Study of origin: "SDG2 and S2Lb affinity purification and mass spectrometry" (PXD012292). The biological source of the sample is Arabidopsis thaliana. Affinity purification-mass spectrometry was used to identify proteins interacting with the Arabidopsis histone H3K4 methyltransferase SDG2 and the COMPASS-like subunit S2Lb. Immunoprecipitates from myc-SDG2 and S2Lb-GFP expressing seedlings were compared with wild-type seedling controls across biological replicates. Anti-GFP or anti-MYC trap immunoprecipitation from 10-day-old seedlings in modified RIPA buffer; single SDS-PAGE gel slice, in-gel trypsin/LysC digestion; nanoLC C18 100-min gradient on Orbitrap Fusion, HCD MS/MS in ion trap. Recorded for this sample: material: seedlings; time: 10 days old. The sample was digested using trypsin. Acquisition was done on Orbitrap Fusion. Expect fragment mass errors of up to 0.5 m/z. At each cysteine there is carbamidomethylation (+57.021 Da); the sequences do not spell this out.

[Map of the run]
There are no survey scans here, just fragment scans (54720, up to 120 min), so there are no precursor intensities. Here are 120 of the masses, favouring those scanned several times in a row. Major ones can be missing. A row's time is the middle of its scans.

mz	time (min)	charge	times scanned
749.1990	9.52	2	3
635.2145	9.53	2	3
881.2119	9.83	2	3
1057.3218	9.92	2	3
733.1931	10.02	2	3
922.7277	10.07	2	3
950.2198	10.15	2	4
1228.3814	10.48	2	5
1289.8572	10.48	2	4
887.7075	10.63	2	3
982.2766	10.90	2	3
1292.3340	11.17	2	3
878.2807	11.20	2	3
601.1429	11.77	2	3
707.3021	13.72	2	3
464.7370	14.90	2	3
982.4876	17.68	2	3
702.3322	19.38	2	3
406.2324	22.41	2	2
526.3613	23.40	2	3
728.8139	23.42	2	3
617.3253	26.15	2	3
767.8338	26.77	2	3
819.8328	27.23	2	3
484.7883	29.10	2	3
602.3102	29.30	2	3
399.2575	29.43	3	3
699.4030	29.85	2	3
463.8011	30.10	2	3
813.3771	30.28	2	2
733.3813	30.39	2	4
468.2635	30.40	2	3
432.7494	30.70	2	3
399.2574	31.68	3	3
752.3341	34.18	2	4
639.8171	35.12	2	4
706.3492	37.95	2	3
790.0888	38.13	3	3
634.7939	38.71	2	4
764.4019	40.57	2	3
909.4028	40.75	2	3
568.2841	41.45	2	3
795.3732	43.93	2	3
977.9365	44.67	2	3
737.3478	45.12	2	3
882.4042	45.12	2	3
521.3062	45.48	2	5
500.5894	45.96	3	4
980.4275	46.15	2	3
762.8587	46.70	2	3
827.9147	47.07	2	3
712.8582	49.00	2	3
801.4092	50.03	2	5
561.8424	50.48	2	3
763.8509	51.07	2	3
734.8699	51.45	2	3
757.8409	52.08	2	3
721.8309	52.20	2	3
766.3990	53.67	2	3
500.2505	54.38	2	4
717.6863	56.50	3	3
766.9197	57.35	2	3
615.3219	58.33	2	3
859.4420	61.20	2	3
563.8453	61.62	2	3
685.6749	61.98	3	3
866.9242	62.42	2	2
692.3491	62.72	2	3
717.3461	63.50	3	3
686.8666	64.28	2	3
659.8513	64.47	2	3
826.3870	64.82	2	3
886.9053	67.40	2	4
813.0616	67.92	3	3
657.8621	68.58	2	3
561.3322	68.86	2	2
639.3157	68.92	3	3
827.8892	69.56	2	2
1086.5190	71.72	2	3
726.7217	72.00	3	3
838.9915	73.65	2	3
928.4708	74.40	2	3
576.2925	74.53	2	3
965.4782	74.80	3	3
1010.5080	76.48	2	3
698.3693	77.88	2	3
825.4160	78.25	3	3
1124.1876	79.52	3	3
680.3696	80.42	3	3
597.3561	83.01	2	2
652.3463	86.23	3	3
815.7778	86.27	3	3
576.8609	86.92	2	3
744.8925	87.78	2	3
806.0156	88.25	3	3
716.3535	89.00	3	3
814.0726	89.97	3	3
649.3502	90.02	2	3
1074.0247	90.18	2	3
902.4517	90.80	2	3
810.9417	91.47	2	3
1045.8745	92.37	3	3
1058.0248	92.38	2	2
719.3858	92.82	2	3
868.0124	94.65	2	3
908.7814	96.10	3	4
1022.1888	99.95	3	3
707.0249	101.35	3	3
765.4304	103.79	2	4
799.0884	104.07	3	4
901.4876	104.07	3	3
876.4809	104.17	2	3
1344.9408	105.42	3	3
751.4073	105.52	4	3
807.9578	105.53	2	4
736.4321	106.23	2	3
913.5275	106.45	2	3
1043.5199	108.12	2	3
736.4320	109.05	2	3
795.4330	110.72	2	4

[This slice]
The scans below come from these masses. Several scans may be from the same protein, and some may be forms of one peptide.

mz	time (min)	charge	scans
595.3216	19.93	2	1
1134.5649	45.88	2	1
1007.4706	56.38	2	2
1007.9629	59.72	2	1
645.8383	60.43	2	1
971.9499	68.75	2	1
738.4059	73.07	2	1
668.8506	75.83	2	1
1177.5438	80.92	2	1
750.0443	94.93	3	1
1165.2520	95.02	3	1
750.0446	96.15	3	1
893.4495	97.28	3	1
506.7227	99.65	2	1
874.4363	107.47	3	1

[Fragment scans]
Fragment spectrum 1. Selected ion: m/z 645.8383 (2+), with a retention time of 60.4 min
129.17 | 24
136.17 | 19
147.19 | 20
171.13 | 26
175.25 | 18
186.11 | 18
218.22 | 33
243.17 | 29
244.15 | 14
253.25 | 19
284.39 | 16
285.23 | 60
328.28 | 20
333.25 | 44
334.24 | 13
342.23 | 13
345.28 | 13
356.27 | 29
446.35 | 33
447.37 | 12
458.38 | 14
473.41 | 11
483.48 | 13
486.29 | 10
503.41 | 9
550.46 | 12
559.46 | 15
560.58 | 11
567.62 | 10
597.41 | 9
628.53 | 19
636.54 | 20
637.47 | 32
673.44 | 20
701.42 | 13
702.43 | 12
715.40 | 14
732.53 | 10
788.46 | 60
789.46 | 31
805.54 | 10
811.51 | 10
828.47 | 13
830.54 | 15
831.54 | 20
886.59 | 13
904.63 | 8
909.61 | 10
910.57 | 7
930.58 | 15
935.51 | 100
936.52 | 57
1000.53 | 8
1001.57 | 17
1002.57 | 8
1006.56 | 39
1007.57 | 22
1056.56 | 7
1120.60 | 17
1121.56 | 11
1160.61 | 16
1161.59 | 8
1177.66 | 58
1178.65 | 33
Peptide: IGNAFDNIIDAK 0.99
Protein: Mitogen-activated protein kinase 4 (MPK4, Q39024) (or a close relative)
Peak assignments:
129.17 → y1-H2O
147.19 → y1
171.13 → b2
218.22 → y2
285.23 → b3
328.28 → a4
333.25 → y3
356.27 → b4
446.35 → y4
447.37 → y4 iso1
486.29 → b5-NH3
503.41 → b5
559.46 → y5
673.44 → y6
715.40 → b7-NH3
732.53 → b7
788.46 → y7
789.46 → y7 iso1
828.47 → b8-NH3
930.58 → a9
935.51 → y8
936.52 → y8 iso1
1006.56 → y9
1007.57 → y9 iso1
1056.56 → b10-NH3
1120.60 → y10
1121.56 → y10 iso1
1160.61 → y11-NH3
1161.59 → y11-NH3 iso1
1177.66 → y11
1178.65 → y11 iso1

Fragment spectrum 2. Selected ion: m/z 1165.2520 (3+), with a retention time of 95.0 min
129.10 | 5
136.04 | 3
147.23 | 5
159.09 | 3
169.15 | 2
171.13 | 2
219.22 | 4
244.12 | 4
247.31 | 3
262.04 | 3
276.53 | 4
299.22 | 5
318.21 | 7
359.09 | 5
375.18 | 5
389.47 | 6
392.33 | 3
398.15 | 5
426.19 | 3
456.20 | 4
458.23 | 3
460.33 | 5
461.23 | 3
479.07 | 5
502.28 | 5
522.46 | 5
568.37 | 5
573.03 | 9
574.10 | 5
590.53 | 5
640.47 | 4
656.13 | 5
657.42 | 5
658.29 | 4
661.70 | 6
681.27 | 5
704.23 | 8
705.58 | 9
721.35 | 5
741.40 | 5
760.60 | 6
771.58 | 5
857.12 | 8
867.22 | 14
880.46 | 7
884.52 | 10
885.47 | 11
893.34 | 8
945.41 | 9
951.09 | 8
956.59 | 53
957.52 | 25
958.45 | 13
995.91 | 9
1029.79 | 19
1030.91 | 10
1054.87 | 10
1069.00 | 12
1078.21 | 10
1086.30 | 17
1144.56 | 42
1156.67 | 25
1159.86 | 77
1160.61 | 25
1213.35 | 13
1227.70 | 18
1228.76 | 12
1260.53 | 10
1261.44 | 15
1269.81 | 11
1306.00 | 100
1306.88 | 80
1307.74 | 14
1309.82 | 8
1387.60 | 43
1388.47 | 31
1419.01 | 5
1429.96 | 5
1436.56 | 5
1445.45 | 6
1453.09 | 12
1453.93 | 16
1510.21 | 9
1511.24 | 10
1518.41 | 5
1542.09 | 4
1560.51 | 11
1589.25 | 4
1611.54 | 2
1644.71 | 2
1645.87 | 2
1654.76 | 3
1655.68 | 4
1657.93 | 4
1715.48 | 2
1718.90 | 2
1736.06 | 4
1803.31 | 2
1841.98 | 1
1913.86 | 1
Peptide: LGM(ox)GTNMYPSAALLGTDKDSNIASIPVEELIEK 0.98
Protein: ATPase 1, plasma membrane-type (AHA1, P20649)
Peak assignments:
129.10 → y1-H2O
136.04 → immonium Y
147.23 → y1
171.13 → b2
318.21 → b3
375.18 → b4
458.23 → b5-H2O
502.28 → y4
704.23 → b7-NH3
721.35 → b7
760.60 → y6
771.58 → y14^2
867.22 → b8-NH3
893.34 → y16^2
956.59 → y8
957.52 → y8 iso1
1029.79 → y19^2
1086.30 → y20^2
1156.67 → y10
1160.61 → b23-H2O^2
1213.35 → b24^2
1227.70 → y11
1228.76 → y11 iso1
1260.53 → b25-H2O^2
1269.81 → b25^2
1306.00 → y25^2
1387.60 → y26^2
1453.09 → y27^2
1510.21 → y28^2
1560.51 → y29^2

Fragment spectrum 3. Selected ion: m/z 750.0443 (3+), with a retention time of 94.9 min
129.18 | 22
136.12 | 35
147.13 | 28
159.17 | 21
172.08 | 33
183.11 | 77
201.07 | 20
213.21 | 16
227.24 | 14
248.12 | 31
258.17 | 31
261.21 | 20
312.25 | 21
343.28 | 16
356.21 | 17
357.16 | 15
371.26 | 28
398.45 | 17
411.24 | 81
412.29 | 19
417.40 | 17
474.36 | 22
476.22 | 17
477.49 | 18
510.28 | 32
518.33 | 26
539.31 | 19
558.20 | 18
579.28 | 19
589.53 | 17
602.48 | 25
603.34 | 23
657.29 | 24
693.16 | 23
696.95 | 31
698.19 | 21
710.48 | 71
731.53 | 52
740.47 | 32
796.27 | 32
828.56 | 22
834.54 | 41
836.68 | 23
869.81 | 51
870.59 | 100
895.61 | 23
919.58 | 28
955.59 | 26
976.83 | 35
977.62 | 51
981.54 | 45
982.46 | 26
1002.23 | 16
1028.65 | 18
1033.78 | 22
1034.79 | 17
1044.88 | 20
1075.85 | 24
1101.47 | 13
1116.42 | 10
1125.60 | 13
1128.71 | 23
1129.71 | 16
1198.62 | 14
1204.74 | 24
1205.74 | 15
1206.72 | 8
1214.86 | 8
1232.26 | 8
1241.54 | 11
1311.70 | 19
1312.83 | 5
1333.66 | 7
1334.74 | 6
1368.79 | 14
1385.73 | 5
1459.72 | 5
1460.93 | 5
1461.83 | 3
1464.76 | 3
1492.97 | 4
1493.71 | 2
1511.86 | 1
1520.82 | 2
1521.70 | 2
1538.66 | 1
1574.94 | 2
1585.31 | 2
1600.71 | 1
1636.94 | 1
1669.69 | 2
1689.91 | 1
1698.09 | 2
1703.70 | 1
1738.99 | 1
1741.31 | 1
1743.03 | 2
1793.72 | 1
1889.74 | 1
Peptide: (+26)-VGLDVFEEEPFMKPGLADTK 0.90
Protein: Glycerate dehydrogenase HPR, peroxisomal (HPR, Q9C9W5)
Peak assignments:
129.18 → y1-H2O
147.13 → y1
183.11 → b2
248.12 → y2
411.24 → b4
412.29 → b4 iso1
510.28 → b5
657.29 → b6
710.48 → b12^2
731.53 → y13^2
796.27 → y14^2
869.81 → y15^2
919.58 → y16^2
976.83 → y17^2
1033.78 → y18^2
1204.74 → y11
1205.74 → y11 iso1
1333.66 → y12
1334.74 → y12 iso1

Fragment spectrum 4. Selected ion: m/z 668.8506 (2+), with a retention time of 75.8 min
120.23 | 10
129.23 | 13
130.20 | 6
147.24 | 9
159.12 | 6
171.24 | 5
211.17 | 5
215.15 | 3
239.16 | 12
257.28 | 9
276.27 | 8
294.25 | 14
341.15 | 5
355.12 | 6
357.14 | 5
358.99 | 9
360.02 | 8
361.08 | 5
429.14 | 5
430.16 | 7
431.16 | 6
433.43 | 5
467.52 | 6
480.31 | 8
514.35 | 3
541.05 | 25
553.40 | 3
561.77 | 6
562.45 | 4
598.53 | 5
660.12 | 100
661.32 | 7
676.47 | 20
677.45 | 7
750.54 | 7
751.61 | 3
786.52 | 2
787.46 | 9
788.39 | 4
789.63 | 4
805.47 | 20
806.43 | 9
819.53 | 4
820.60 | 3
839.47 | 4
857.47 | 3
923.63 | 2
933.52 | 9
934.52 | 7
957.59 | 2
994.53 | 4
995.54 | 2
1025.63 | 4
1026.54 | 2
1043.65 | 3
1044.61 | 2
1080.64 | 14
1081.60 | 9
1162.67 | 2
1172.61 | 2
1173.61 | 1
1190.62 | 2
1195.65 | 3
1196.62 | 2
Peptide: (ac)-VDFKEPVWFK 0.85; else another sequence or form 0.15
Protein: Chlorophyll a-b binding protein 3, chloroplastic (LHCB3, Q9S7M0)
Peak assignments:
120.23 → immonium F
129.23 → y1-H2O
147.24 → y1
159.12 → immonium W
239.16 → b2-H2O
257.28 → b2
276.27 → y2-H2O
294.25 → y2
480.31 → y3
514.35 → b4-H2O
541.05 → y8^2
562.45 → y4-NH3
598.53 → y9^2
660.12 → prec-H2O^2
661.32 → b5
676.47 → y5
677.45 → y5 iso1
787.46 → y6-H2O
805.47 → y6
806.43 → y6 iso1
839.47 → b7-H2O
857.47 → b7
933.52 → y7
1025.63 → b8-H2O
1043.65 → b8
1044.61 → b8 iso1
1080.64 → y8
1081.60 → y8 iso1
1172.61 → b9-H2O
1190.62 → b9
1195.65 → y9
1196.62 → y9 iso1

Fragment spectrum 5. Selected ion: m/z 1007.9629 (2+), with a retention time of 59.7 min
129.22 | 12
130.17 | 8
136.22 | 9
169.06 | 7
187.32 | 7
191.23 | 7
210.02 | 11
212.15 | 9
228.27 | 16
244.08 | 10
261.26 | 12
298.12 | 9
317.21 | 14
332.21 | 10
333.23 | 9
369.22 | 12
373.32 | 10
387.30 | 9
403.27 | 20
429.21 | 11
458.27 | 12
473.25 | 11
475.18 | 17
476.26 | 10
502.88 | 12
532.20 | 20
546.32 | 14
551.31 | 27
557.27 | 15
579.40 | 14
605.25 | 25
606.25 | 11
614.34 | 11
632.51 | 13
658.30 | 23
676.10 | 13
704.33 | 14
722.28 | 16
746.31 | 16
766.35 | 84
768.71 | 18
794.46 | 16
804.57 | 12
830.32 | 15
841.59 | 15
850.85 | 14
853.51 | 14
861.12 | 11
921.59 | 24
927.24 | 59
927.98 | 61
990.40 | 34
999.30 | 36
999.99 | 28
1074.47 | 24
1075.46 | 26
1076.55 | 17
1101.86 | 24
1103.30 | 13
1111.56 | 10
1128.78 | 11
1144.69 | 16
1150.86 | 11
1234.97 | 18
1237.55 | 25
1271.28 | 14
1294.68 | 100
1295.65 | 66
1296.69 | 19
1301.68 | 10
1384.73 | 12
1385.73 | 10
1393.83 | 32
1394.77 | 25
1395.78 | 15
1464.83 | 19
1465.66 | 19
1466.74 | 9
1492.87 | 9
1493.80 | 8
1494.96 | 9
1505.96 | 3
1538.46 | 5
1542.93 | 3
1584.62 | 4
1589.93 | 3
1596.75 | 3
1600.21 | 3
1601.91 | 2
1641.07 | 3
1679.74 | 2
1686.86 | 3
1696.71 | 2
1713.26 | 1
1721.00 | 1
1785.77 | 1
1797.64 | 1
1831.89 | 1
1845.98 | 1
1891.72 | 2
Peptide: AFSNMAVGYN(deam)NVDVEAANK 0.60; else AFSNMAVGYNN(deam)VDVEAANK 0.40
Too few site-determining ions to place the modification firmly.
Protein: Glycerate dehydrogenase HPR, peroxisomal (HPR, Q9C9W5)
Peak assignments, taking the likeliest candidate:
129.22 → y1-H2O
136.22 → immonium Y
191.23 → a2
261.26 → y2
332.21 → y3
403.27 → y4 or b4-NH3
532.20 → y5
551.31 → b5
605.25 → b6-NH3
606.25 → b6-NH3 iso1
614.34 → y6-NH3
704.33 → b7-NH3
746.31 → y7
999.30 → prec-H2O^2
1074.47 → y10
1237.55 → y11
1294.68 → y12
1295.65 → y12 iso1
1384.73 → b13
1385.73 → b13 iso1
1393.83 → y13
1394.77 → y13 iso1
1464.83 → y14
1465.66 → b14-H2O
1466.74 → b14-H2O iso1
1584.62 → a15

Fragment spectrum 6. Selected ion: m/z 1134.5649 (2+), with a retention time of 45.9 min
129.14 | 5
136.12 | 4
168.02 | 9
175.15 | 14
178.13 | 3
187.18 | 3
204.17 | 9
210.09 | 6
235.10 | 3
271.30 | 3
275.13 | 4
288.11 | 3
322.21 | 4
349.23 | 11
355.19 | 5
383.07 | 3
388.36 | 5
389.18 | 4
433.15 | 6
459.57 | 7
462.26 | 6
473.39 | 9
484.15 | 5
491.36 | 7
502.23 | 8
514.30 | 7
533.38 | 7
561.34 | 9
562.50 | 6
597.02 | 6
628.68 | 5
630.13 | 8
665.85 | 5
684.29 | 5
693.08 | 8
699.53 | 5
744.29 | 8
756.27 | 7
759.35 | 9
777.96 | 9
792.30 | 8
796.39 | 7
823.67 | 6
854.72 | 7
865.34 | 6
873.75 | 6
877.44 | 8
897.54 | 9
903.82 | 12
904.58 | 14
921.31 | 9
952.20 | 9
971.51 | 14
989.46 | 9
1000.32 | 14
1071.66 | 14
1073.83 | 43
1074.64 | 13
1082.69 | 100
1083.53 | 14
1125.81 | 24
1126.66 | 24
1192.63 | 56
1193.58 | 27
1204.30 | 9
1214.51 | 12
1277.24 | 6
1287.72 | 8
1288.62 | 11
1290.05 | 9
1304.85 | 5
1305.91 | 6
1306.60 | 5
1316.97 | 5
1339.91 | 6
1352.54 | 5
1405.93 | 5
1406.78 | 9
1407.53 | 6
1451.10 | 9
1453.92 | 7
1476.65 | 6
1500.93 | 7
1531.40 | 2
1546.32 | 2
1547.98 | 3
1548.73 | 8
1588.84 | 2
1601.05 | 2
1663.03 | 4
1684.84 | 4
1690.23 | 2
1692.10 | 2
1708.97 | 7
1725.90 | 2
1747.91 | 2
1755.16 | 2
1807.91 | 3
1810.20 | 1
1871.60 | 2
Peptide: GAYGIVCAATNSETGEEVAIKK 0.90
Protein: Mitogen-activated protein kinase 4 (MPK4, Q39024)
Peak assignments:
136.12 → immonium Y
275.13 → y2
349.23 → b4
388.36 → y3
462.26 → b5
533.38 → a6
561.34 → b6
792.30 → b8
903.82 → y17^2
989.46 → y19^2
1125.81 → prec-H2O^2
1287.72 → y12-NH3
1304.85 → y12
1476.65 → y14
1547.98 → y15

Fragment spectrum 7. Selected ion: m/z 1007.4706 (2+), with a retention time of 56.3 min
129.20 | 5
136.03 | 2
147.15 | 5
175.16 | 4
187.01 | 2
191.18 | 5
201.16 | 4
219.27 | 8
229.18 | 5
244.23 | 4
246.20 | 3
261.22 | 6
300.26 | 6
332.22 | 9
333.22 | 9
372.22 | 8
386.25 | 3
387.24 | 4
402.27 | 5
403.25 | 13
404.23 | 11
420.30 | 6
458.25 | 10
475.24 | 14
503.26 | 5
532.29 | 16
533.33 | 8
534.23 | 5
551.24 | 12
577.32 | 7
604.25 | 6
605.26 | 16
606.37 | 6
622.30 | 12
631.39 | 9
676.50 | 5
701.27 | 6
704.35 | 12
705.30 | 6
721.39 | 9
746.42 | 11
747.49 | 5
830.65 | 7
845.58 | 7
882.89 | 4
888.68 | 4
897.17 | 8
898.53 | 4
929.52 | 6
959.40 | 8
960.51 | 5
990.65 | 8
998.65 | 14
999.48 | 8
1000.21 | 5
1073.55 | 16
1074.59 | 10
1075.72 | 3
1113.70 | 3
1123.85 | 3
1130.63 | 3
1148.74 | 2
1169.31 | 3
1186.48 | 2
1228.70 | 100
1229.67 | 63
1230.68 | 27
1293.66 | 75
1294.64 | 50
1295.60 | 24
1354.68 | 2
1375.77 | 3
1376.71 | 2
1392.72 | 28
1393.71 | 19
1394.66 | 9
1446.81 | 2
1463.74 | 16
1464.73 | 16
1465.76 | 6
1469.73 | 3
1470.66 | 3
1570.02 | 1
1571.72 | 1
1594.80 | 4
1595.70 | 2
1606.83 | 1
Peptide: AFSNMAVGYNNVDVEAANK 0.99
Protein: Glycerate dehydrogenase HPR, peroxisomal (HPR, Q9C9W5)
Peak assignments:
129.20 → y1-H2O
136.03 → immonium Y
147.15 → y1
191.18 → a2
201.16 → b2-H2O
219.27 → b2
244.23 → y2-NH3
261.22 → y2
332.22 → y3
386.25 → y4-NH3
402.27 → b4-H2O
403.25 → y4
420.30 → b4
532.29 → y5
551.24 → b5
604.25 → b6-H2O
605.26 → b6-NH3
606.37 → b6-NH3 iso1
622.30 → b6
631.39 → y6
704.35 → b7-NH3
705.30 → b7-NH3 iso1
721.39 → b7
746.42 → y7
747.49 → y7 iso1
845.58 → y8
898.53 → y17^2
959.40 → y9
960.51 → y9 iso1
998.65 → prec-H2O^2
1073.55 → y10
1074.59 → y10 iso1
1293.66 → y12
1294.64 → y12 iso1
1375.77 → y13-NH3
1376.71 → y13-NH3 iso1
1392.72 → y13
1393.71 → y13 iso1
1463.74 → y14
1464.73 → b14-H2O

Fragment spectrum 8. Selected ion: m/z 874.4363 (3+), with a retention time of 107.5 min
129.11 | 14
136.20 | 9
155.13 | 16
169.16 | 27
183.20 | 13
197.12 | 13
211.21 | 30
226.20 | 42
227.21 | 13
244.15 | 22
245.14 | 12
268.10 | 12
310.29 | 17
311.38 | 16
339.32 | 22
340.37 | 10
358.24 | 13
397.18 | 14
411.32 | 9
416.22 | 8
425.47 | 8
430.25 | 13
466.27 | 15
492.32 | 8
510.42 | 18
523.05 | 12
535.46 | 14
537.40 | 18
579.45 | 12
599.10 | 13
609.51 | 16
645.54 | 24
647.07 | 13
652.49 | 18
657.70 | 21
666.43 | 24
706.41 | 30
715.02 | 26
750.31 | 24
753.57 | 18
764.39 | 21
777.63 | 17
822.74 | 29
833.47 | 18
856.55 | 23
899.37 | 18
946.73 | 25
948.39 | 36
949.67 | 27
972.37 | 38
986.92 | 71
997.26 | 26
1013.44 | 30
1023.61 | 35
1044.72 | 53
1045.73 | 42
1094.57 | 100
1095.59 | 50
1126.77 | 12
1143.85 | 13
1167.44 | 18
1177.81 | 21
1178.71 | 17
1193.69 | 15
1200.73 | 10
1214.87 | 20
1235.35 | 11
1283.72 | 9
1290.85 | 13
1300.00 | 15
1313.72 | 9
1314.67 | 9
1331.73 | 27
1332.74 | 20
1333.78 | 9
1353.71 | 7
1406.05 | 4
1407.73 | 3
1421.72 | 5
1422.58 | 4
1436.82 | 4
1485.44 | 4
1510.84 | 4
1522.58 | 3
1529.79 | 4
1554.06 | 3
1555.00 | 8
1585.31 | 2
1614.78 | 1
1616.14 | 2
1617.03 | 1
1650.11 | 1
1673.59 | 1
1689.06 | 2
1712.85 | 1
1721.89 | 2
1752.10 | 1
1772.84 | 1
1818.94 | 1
Peptide: GPLENLLDHLDNPVANN(deam)AWAFATK 0.55; else GPLENLLDHLDNPVAN(deam)NAWAFATK 0.40
Too few site-determining ions to place the modification firmly.
Protein: Chlorophyll a-b binding protein 3, chloroplastic (LHCB3, Q9S7M0)
Peak assignments, taking the likeliest candidate:
129.11 → y1-H2O
155.13 → b2
268.10 → b3
397.18 → b4
466.27 → y4
537.40 → y5
609.51 → b11^2
666.43 → b12^2
715.02 → b13^2
764.39 → b14^2
1023.61 → y9
1094.57 → y10
1095.59 → y10 iso1
1177.81 → y21^2
1193.69 → y11
1200.73 → b11-NH3
1290.85 → y12
1313.72 → b12-H2O
1331.73 → b12
1332.74 → b12 iso1
1510.84 → b14-NH3
1712.85 → b16

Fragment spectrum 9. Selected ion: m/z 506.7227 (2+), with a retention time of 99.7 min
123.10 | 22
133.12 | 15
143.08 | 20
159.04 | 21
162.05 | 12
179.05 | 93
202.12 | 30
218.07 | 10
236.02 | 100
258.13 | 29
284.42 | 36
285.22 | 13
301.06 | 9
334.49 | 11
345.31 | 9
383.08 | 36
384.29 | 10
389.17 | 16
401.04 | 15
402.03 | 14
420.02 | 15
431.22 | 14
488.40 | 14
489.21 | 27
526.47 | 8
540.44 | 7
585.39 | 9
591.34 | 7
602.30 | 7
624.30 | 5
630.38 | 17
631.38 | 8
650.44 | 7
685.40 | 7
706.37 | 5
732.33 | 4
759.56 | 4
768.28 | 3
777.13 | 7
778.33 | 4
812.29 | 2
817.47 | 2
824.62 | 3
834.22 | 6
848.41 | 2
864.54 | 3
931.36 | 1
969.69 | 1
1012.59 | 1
Peptide: WAMLGAFGC 0.98
Protein: Chlorophyll a-b binding protein 3, chloroplastic (LHCB3, Q9S7M0)
Peak assignments:
162.05 → y1-NH3
179.05 → y1
218.07 → y2-H2O
236.02 → y2
258.13 → b2
383.08 → y3
389.17 → b3
602.30 → a6
624.30 → y6
630.38 → b6
631.38 → b6 iso1

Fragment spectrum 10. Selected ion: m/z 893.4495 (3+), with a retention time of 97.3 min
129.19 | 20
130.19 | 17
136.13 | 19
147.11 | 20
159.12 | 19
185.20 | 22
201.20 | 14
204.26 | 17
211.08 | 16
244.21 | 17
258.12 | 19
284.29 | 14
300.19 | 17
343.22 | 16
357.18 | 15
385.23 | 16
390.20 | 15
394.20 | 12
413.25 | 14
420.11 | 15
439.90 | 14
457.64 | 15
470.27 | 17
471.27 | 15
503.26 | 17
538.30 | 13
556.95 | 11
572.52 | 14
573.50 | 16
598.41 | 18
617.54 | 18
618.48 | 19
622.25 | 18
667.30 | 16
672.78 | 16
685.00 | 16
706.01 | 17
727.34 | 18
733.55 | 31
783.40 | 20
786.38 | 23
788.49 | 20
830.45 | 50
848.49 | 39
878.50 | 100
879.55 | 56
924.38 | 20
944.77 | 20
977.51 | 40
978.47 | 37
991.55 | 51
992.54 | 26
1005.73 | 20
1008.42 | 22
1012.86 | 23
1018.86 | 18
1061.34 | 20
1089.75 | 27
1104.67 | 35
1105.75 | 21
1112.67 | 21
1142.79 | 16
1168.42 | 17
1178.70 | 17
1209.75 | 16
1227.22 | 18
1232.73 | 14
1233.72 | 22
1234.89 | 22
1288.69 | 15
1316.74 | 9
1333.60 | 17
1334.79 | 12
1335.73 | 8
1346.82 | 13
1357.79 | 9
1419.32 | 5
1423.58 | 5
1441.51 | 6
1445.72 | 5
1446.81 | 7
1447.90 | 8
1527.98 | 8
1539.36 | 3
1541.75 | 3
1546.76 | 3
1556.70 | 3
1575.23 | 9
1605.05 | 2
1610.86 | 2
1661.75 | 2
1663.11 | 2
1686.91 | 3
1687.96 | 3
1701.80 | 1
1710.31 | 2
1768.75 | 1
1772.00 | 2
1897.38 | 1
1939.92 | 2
Peptide: KESADEAVFPCVLQILPNCVFNK 0.99
Protein: Eukaryotic translation initiation factor 5B (AT9943_LOCUS5686, A0A7G2E3E1)
Peak assignments:
129.19 → y1-H2O
147.11 → y1
244.21 → y2-NH3
258.12 → b2
390.20 → y3-H2O
439.90 → y7^2
503.26 → a5
667.30 → y5 or b12^2
830.45 → b8
878.50 → y7
879.55 → y7 iso1
977.51 → b9
991.55 → y8
992.54 → y8 iso1
1104.67 → y9
1105.75 → y9 iso1
1209.75 → b21^2
1232.73 → y10
1333.60 → b12
1334.79 → b12 iso1
1446.81 → b13
1556.70 → b14-H2O
1701.80 → y14

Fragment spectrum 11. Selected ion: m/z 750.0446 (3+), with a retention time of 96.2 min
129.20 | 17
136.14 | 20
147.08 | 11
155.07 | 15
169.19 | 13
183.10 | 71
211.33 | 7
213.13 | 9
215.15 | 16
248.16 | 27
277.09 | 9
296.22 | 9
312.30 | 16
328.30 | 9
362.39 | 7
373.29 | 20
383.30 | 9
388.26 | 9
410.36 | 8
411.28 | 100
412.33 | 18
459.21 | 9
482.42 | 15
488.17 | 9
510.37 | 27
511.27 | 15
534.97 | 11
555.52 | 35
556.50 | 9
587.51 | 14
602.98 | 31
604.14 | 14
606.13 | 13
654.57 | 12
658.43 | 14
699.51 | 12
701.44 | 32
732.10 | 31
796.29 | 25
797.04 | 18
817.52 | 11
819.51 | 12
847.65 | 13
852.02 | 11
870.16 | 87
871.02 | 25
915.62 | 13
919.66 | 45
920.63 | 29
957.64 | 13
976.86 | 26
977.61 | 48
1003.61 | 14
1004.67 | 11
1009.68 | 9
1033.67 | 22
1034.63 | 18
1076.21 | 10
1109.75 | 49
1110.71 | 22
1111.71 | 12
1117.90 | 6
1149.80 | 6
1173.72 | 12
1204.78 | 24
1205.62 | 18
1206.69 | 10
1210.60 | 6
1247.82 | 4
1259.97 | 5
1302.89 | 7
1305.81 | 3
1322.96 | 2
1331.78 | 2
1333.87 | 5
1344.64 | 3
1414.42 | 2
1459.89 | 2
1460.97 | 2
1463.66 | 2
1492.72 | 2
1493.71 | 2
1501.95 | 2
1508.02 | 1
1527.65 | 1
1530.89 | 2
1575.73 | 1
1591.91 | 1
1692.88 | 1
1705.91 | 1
Same precursor as scan 3. The peaks in common include that scan's y2, y11, y12, y14^2, y15^2, y16^2, y17^2 and y18^2.
Peptide: (+26)-VGLDVFEEEPFMKPGLADTK 0.90
Protein: Glycerate dehydrogenase HPR, peroxisomal (HPR, Q9C9W5)
Peak assignments:
129.20 → y1-H2O
147.08 → y1
155.07 → a2
183.10 → b2
248.16 → y2
296.22 → b3
383.30 → a4
411.28 → b4
412.33 → b4 iso1
510.37 → b5
602.98 → y11^2
658.43 → y12-H2O^2
701.44 → y7
732.10 → y13^2
796.29 → y14^2
870.16 → y15^2
915.62 → b8
919.66 → y16^2
976.86 → y17^2
1033.67 → y18^2
1204.78 → y11
1205.62 → y11 iso1
1333.87 → y12
1591.91 → y14

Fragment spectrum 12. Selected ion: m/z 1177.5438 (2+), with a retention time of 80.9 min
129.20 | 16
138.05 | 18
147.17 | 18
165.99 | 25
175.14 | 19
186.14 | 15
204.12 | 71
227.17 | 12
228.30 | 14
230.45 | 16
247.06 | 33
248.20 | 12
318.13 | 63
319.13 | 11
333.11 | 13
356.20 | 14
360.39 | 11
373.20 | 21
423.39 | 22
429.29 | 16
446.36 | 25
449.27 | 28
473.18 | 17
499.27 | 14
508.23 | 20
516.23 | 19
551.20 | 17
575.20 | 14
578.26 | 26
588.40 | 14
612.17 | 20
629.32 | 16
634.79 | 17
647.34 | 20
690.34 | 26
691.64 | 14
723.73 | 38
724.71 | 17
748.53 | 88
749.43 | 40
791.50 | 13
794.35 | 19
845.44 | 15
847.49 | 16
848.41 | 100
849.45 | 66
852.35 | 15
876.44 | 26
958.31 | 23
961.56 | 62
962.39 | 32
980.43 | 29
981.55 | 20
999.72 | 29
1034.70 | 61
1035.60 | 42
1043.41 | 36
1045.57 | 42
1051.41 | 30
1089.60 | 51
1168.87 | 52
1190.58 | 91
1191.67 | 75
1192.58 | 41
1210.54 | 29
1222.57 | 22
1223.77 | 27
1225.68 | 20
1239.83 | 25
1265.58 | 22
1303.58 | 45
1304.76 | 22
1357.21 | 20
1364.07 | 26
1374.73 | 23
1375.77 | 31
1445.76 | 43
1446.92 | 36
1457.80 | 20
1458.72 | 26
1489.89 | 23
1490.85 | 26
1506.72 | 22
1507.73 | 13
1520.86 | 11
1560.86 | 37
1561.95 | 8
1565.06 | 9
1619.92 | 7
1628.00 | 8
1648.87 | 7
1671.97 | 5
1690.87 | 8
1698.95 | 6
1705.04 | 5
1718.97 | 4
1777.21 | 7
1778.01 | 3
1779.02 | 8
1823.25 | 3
Peptide: VM(ox)AMESEADALTQIGTDELEGK 0.98
Protein: Membrane-associated protein VIPP1, chloroplastic (VIPP1, O80796)
Peak assignments:
147.17 → y1
186.14 → y2-H2O
204.12 → y2
247.06 → b2
318.13 → b3
333.11 → y3
429.29 → y4-NH3
446.36 → y4
449.27 → b4
575.20 → y5
578.26 → b5
647.34 → b6-H2O
690.34 → y6
791.50 → y7
794.35 → b7
845.44 → y16^2
848.41 → y8
849.45 → y8 iso1
961.56 → y9
962.39 → y9 iso1
980.43 → b9
981.55 → b9 iso1
1051.41 → b10
1089.60 → y10
1168.87 → prec-H2O^2
1190.58 → y11
1191.67 → y11 iso1
1265.58 → b12
1303.58 → y12
1304.76 → y12 iso1
1374.73 → y13
1506.72 → b14
1507.73 → b14 iso1
1560.86 → y15
1561.95 → y15 iso1
1671.97 → y16-H2O

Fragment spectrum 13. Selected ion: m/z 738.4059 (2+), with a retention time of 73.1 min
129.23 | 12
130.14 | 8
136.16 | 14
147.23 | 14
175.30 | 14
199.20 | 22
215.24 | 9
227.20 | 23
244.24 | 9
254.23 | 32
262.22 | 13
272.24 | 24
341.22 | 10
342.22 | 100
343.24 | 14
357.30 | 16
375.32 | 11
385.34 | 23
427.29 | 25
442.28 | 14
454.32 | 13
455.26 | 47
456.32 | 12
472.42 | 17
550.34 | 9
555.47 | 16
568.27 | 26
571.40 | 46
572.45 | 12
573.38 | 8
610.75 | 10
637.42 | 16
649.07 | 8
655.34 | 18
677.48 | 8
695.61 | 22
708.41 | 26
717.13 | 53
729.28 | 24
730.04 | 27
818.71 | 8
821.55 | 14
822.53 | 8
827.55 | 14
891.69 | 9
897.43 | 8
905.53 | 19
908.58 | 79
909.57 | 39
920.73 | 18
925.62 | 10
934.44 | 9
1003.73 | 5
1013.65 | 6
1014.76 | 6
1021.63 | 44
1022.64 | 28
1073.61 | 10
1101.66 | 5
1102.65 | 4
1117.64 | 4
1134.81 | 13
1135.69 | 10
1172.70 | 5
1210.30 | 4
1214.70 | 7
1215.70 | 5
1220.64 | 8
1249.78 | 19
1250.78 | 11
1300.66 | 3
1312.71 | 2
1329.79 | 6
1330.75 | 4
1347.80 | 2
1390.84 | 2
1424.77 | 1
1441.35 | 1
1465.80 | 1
Peptide: (+26)-EADLISLHPVLDK 0.90
Protein: Glycerate dehydrogenase HPR, peroxisomal (HPR, Q9C9W5)
Peak assignments:
129.23 → y1-H2O
147.23 → y1
199.20 → a2
227.20 → b2
244.24 → y2-H2O
262.22 → y2
342.22 → b3
357.30 → y3-H2O
375.32 → y3
427.29 → a4
455.26 → b4
550.34 → b5-H2O
568.27 → b5
571.40 → y5
572.45 → y5 iso1
637.42 → b6-H2O
655.34 → b6
708.41 → y6
729.28 → prec-H2O^2
821.55 → y7
822.53 → y7 iso1
905.53 → b8
908.58 → y8
909.57 → y8 iso1
1003.73 → y9-H2O
1021.63 → y9
1022.64 → y9 iso1
1073.61 → a10
1101.66 → b10
1102.65 → b10 iso1
1117.64 → y10-NH3
1134.81 → y10
1135.69 → y10 iso1
1214.70 → b11
1215.70 → b11 iso1
1249.78 → y11
1250.78 → y11 iso1
1329.79 → b12
1330.75 → b12 iso1

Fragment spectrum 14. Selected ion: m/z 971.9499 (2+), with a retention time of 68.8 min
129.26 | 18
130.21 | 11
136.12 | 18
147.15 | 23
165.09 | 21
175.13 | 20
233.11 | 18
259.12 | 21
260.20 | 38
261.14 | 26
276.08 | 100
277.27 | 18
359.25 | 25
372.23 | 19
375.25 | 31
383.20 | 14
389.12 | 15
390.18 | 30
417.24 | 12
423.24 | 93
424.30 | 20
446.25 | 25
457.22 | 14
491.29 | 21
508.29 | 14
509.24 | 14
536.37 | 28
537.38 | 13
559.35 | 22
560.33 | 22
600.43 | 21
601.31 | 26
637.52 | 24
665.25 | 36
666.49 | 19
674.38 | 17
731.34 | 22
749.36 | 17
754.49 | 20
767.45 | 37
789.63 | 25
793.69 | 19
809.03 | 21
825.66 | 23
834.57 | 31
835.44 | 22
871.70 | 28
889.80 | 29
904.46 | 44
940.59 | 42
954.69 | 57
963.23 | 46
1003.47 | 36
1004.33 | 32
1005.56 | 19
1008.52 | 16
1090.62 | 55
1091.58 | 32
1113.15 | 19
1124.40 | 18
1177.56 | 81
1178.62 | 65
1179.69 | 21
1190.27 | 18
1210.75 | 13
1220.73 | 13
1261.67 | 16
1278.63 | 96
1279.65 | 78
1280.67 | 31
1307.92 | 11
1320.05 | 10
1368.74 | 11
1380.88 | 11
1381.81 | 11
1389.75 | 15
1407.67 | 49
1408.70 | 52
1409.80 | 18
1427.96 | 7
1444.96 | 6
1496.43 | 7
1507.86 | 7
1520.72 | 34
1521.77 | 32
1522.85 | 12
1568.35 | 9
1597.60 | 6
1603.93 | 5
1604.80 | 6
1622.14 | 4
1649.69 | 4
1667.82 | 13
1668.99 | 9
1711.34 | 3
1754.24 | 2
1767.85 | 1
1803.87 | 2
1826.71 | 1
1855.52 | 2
Peptide: FQM(ox)LETSSVDDDLADLK 0.99
Protein: Membrane-associated protein VIPP1, chloroplastic (VIPP1, O80796)
Peak assignments:
147.15 → y1
259.12 → b2-NH3
260.20 → y2
276.08 → b2
375.25 → y3
423.24 → b3
424.30 → b3 iso1
446.25 → y4
508.29 → a4
536.37 → b4
537.38 → b4 iso1
559.35 → y5
665.25 → b5
674.38 → y6
749.36 → b6-NH3
834.57 → y15^2
904.46 → y8
963.23 → prec-H2O^2
1003.47 → y9
1090.62 → y10
1091.58 → y10 iso1
1177.56 → y11
1178.62 → y11 iso1
1261.67 → y12-NH3
1278.63 → y12
1279.65 → y12 iso1
1389.75 → y13-H2O
1407.67 → y13
1408.70 → y13 iso1
1520.72 → y14
1521.77 → y14 iso1
1649.69 → y15-H2O
1667.82 → y15
1668.99 → y15 iso1

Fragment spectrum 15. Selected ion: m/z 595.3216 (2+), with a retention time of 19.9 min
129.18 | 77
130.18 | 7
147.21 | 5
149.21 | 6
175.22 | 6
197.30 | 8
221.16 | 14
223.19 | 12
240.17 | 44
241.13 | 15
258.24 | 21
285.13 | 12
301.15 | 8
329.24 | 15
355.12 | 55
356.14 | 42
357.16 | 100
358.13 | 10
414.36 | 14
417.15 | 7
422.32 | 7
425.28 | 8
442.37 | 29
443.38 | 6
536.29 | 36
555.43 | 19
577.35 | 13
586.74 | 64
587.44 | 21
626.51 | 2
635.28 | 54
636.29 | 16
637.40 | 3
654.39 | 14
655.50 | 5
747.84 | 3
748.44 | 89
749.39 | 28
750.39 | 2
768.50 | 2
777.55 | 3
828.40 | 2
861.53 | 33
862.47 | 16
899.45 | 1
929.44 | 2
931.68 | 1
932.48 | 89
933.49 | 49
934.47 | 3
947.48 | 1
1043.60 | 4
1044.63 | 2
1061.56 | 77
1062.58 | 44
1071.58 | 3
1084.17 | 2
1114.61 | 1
Peptide: KEAILVNCSR 0.99
Protein: Glycerate dehydrogenase HPR, peroxisomal (HPR, Q9C9W5)
Peak assignments:
175.22 → y1
240.17 → b2-H2O
258.24 → b2
301.15 → a3
329.24 → b3
414.36 → a4
422.32 → y3
425.28 → b4-NH3
442.37 → b4
443.38 → b4 iso1
536.29 → y4
555.43 → b5
586.74 → prec-H2O^2
626.51 → a6
635.28 → y5
636.29 → y5 iso1
654.39 → b6
655.50 → b6 iso1
748.44 → y6
749.39 → y6 iso1
768.50 → b7
861.53 → y7
862.47 → y7 iso1
932.48 → y8
933.49 → y8 iso1
1043.60 → y9-H2O
1061.56 → y9
1062.58 → y9 iso1

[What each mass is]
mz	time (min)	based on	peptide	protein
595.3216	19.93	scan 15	KEAILVNCSR	HPR
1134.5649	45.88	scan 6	GAYGIVCAATNSETGEEVAIKK	MPK4
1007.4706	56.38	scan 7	AFSNMAVGYNNVDVEAANK	HPR
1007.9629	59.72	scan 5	AFSNMAVGYN(deam)NVDVEAANK (site uncertain)	HPR
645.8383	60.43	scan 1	IGNAFDNIIDAK	MPK4 (or a close relative)
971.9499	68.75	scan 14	FQM(ox)LETSSVDDDLADLK	VIPP1
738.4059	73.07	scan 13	(+26)-EADLISLHPVLDK	HPR
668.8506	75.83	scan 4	(ac)-VDFKEPVWFK	LHCB3
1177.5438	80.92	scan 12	VM(ox)AMESEADALTQIGTDELEGK	VIPP1
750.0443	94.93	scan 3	(+26)-VGLDVFEEEPFMKPGLADTK	HPR
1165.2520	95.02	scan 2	LGM(ox)GTNMYPSAALLGTDKDSNIASIPVEELIEK	AHA1
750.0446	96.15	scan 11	(+26)-VGLDVFEEEPFMKPGLADTK	HPR
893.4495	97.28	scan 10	KESADEAVFPCVLQILPNCVFNK	Eukaryotic translation initiation factor 5B (A0A7G2E3E1)
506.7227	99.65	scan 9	WAMLGAFGC	LHCB3
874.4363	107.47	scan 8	GPLENLLDHLDNPVANN(deam)AWAFATK (site uncertain)	LHCB3

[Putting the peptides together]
- Scans 1 and 6: 2 peptides of Mitogen-activated protein kinase 4 (MPK4, Q39024). These scans cover residues 52-85 of its 376 residues. 1 of the peptides could also come from a close relative.
- Scans 3, 5, 7, 11, 13 and 15: 4 peptides of Glycerate dehydrogenase HPR, peroxisomal (HPR, Q9C9W5). These scans cover residues 89-107, 236-248, 264-273 and 294-313 of its 386 residues.
- Scans 4, 8 and 9: 3 peptides of Chlorophyll a-b binding protein 3, chloroplastic (LHCB3, Q9S7M0). These scans cover residues 102-110, 122-131 and 237-260 of its 265 residues.
- Scans 12 and 14: 2 peptides of Membrane-associated protein VIPP1, chloroplastic (VIPP1, O80796). These scans cover residues 246-284 of its 330 residues.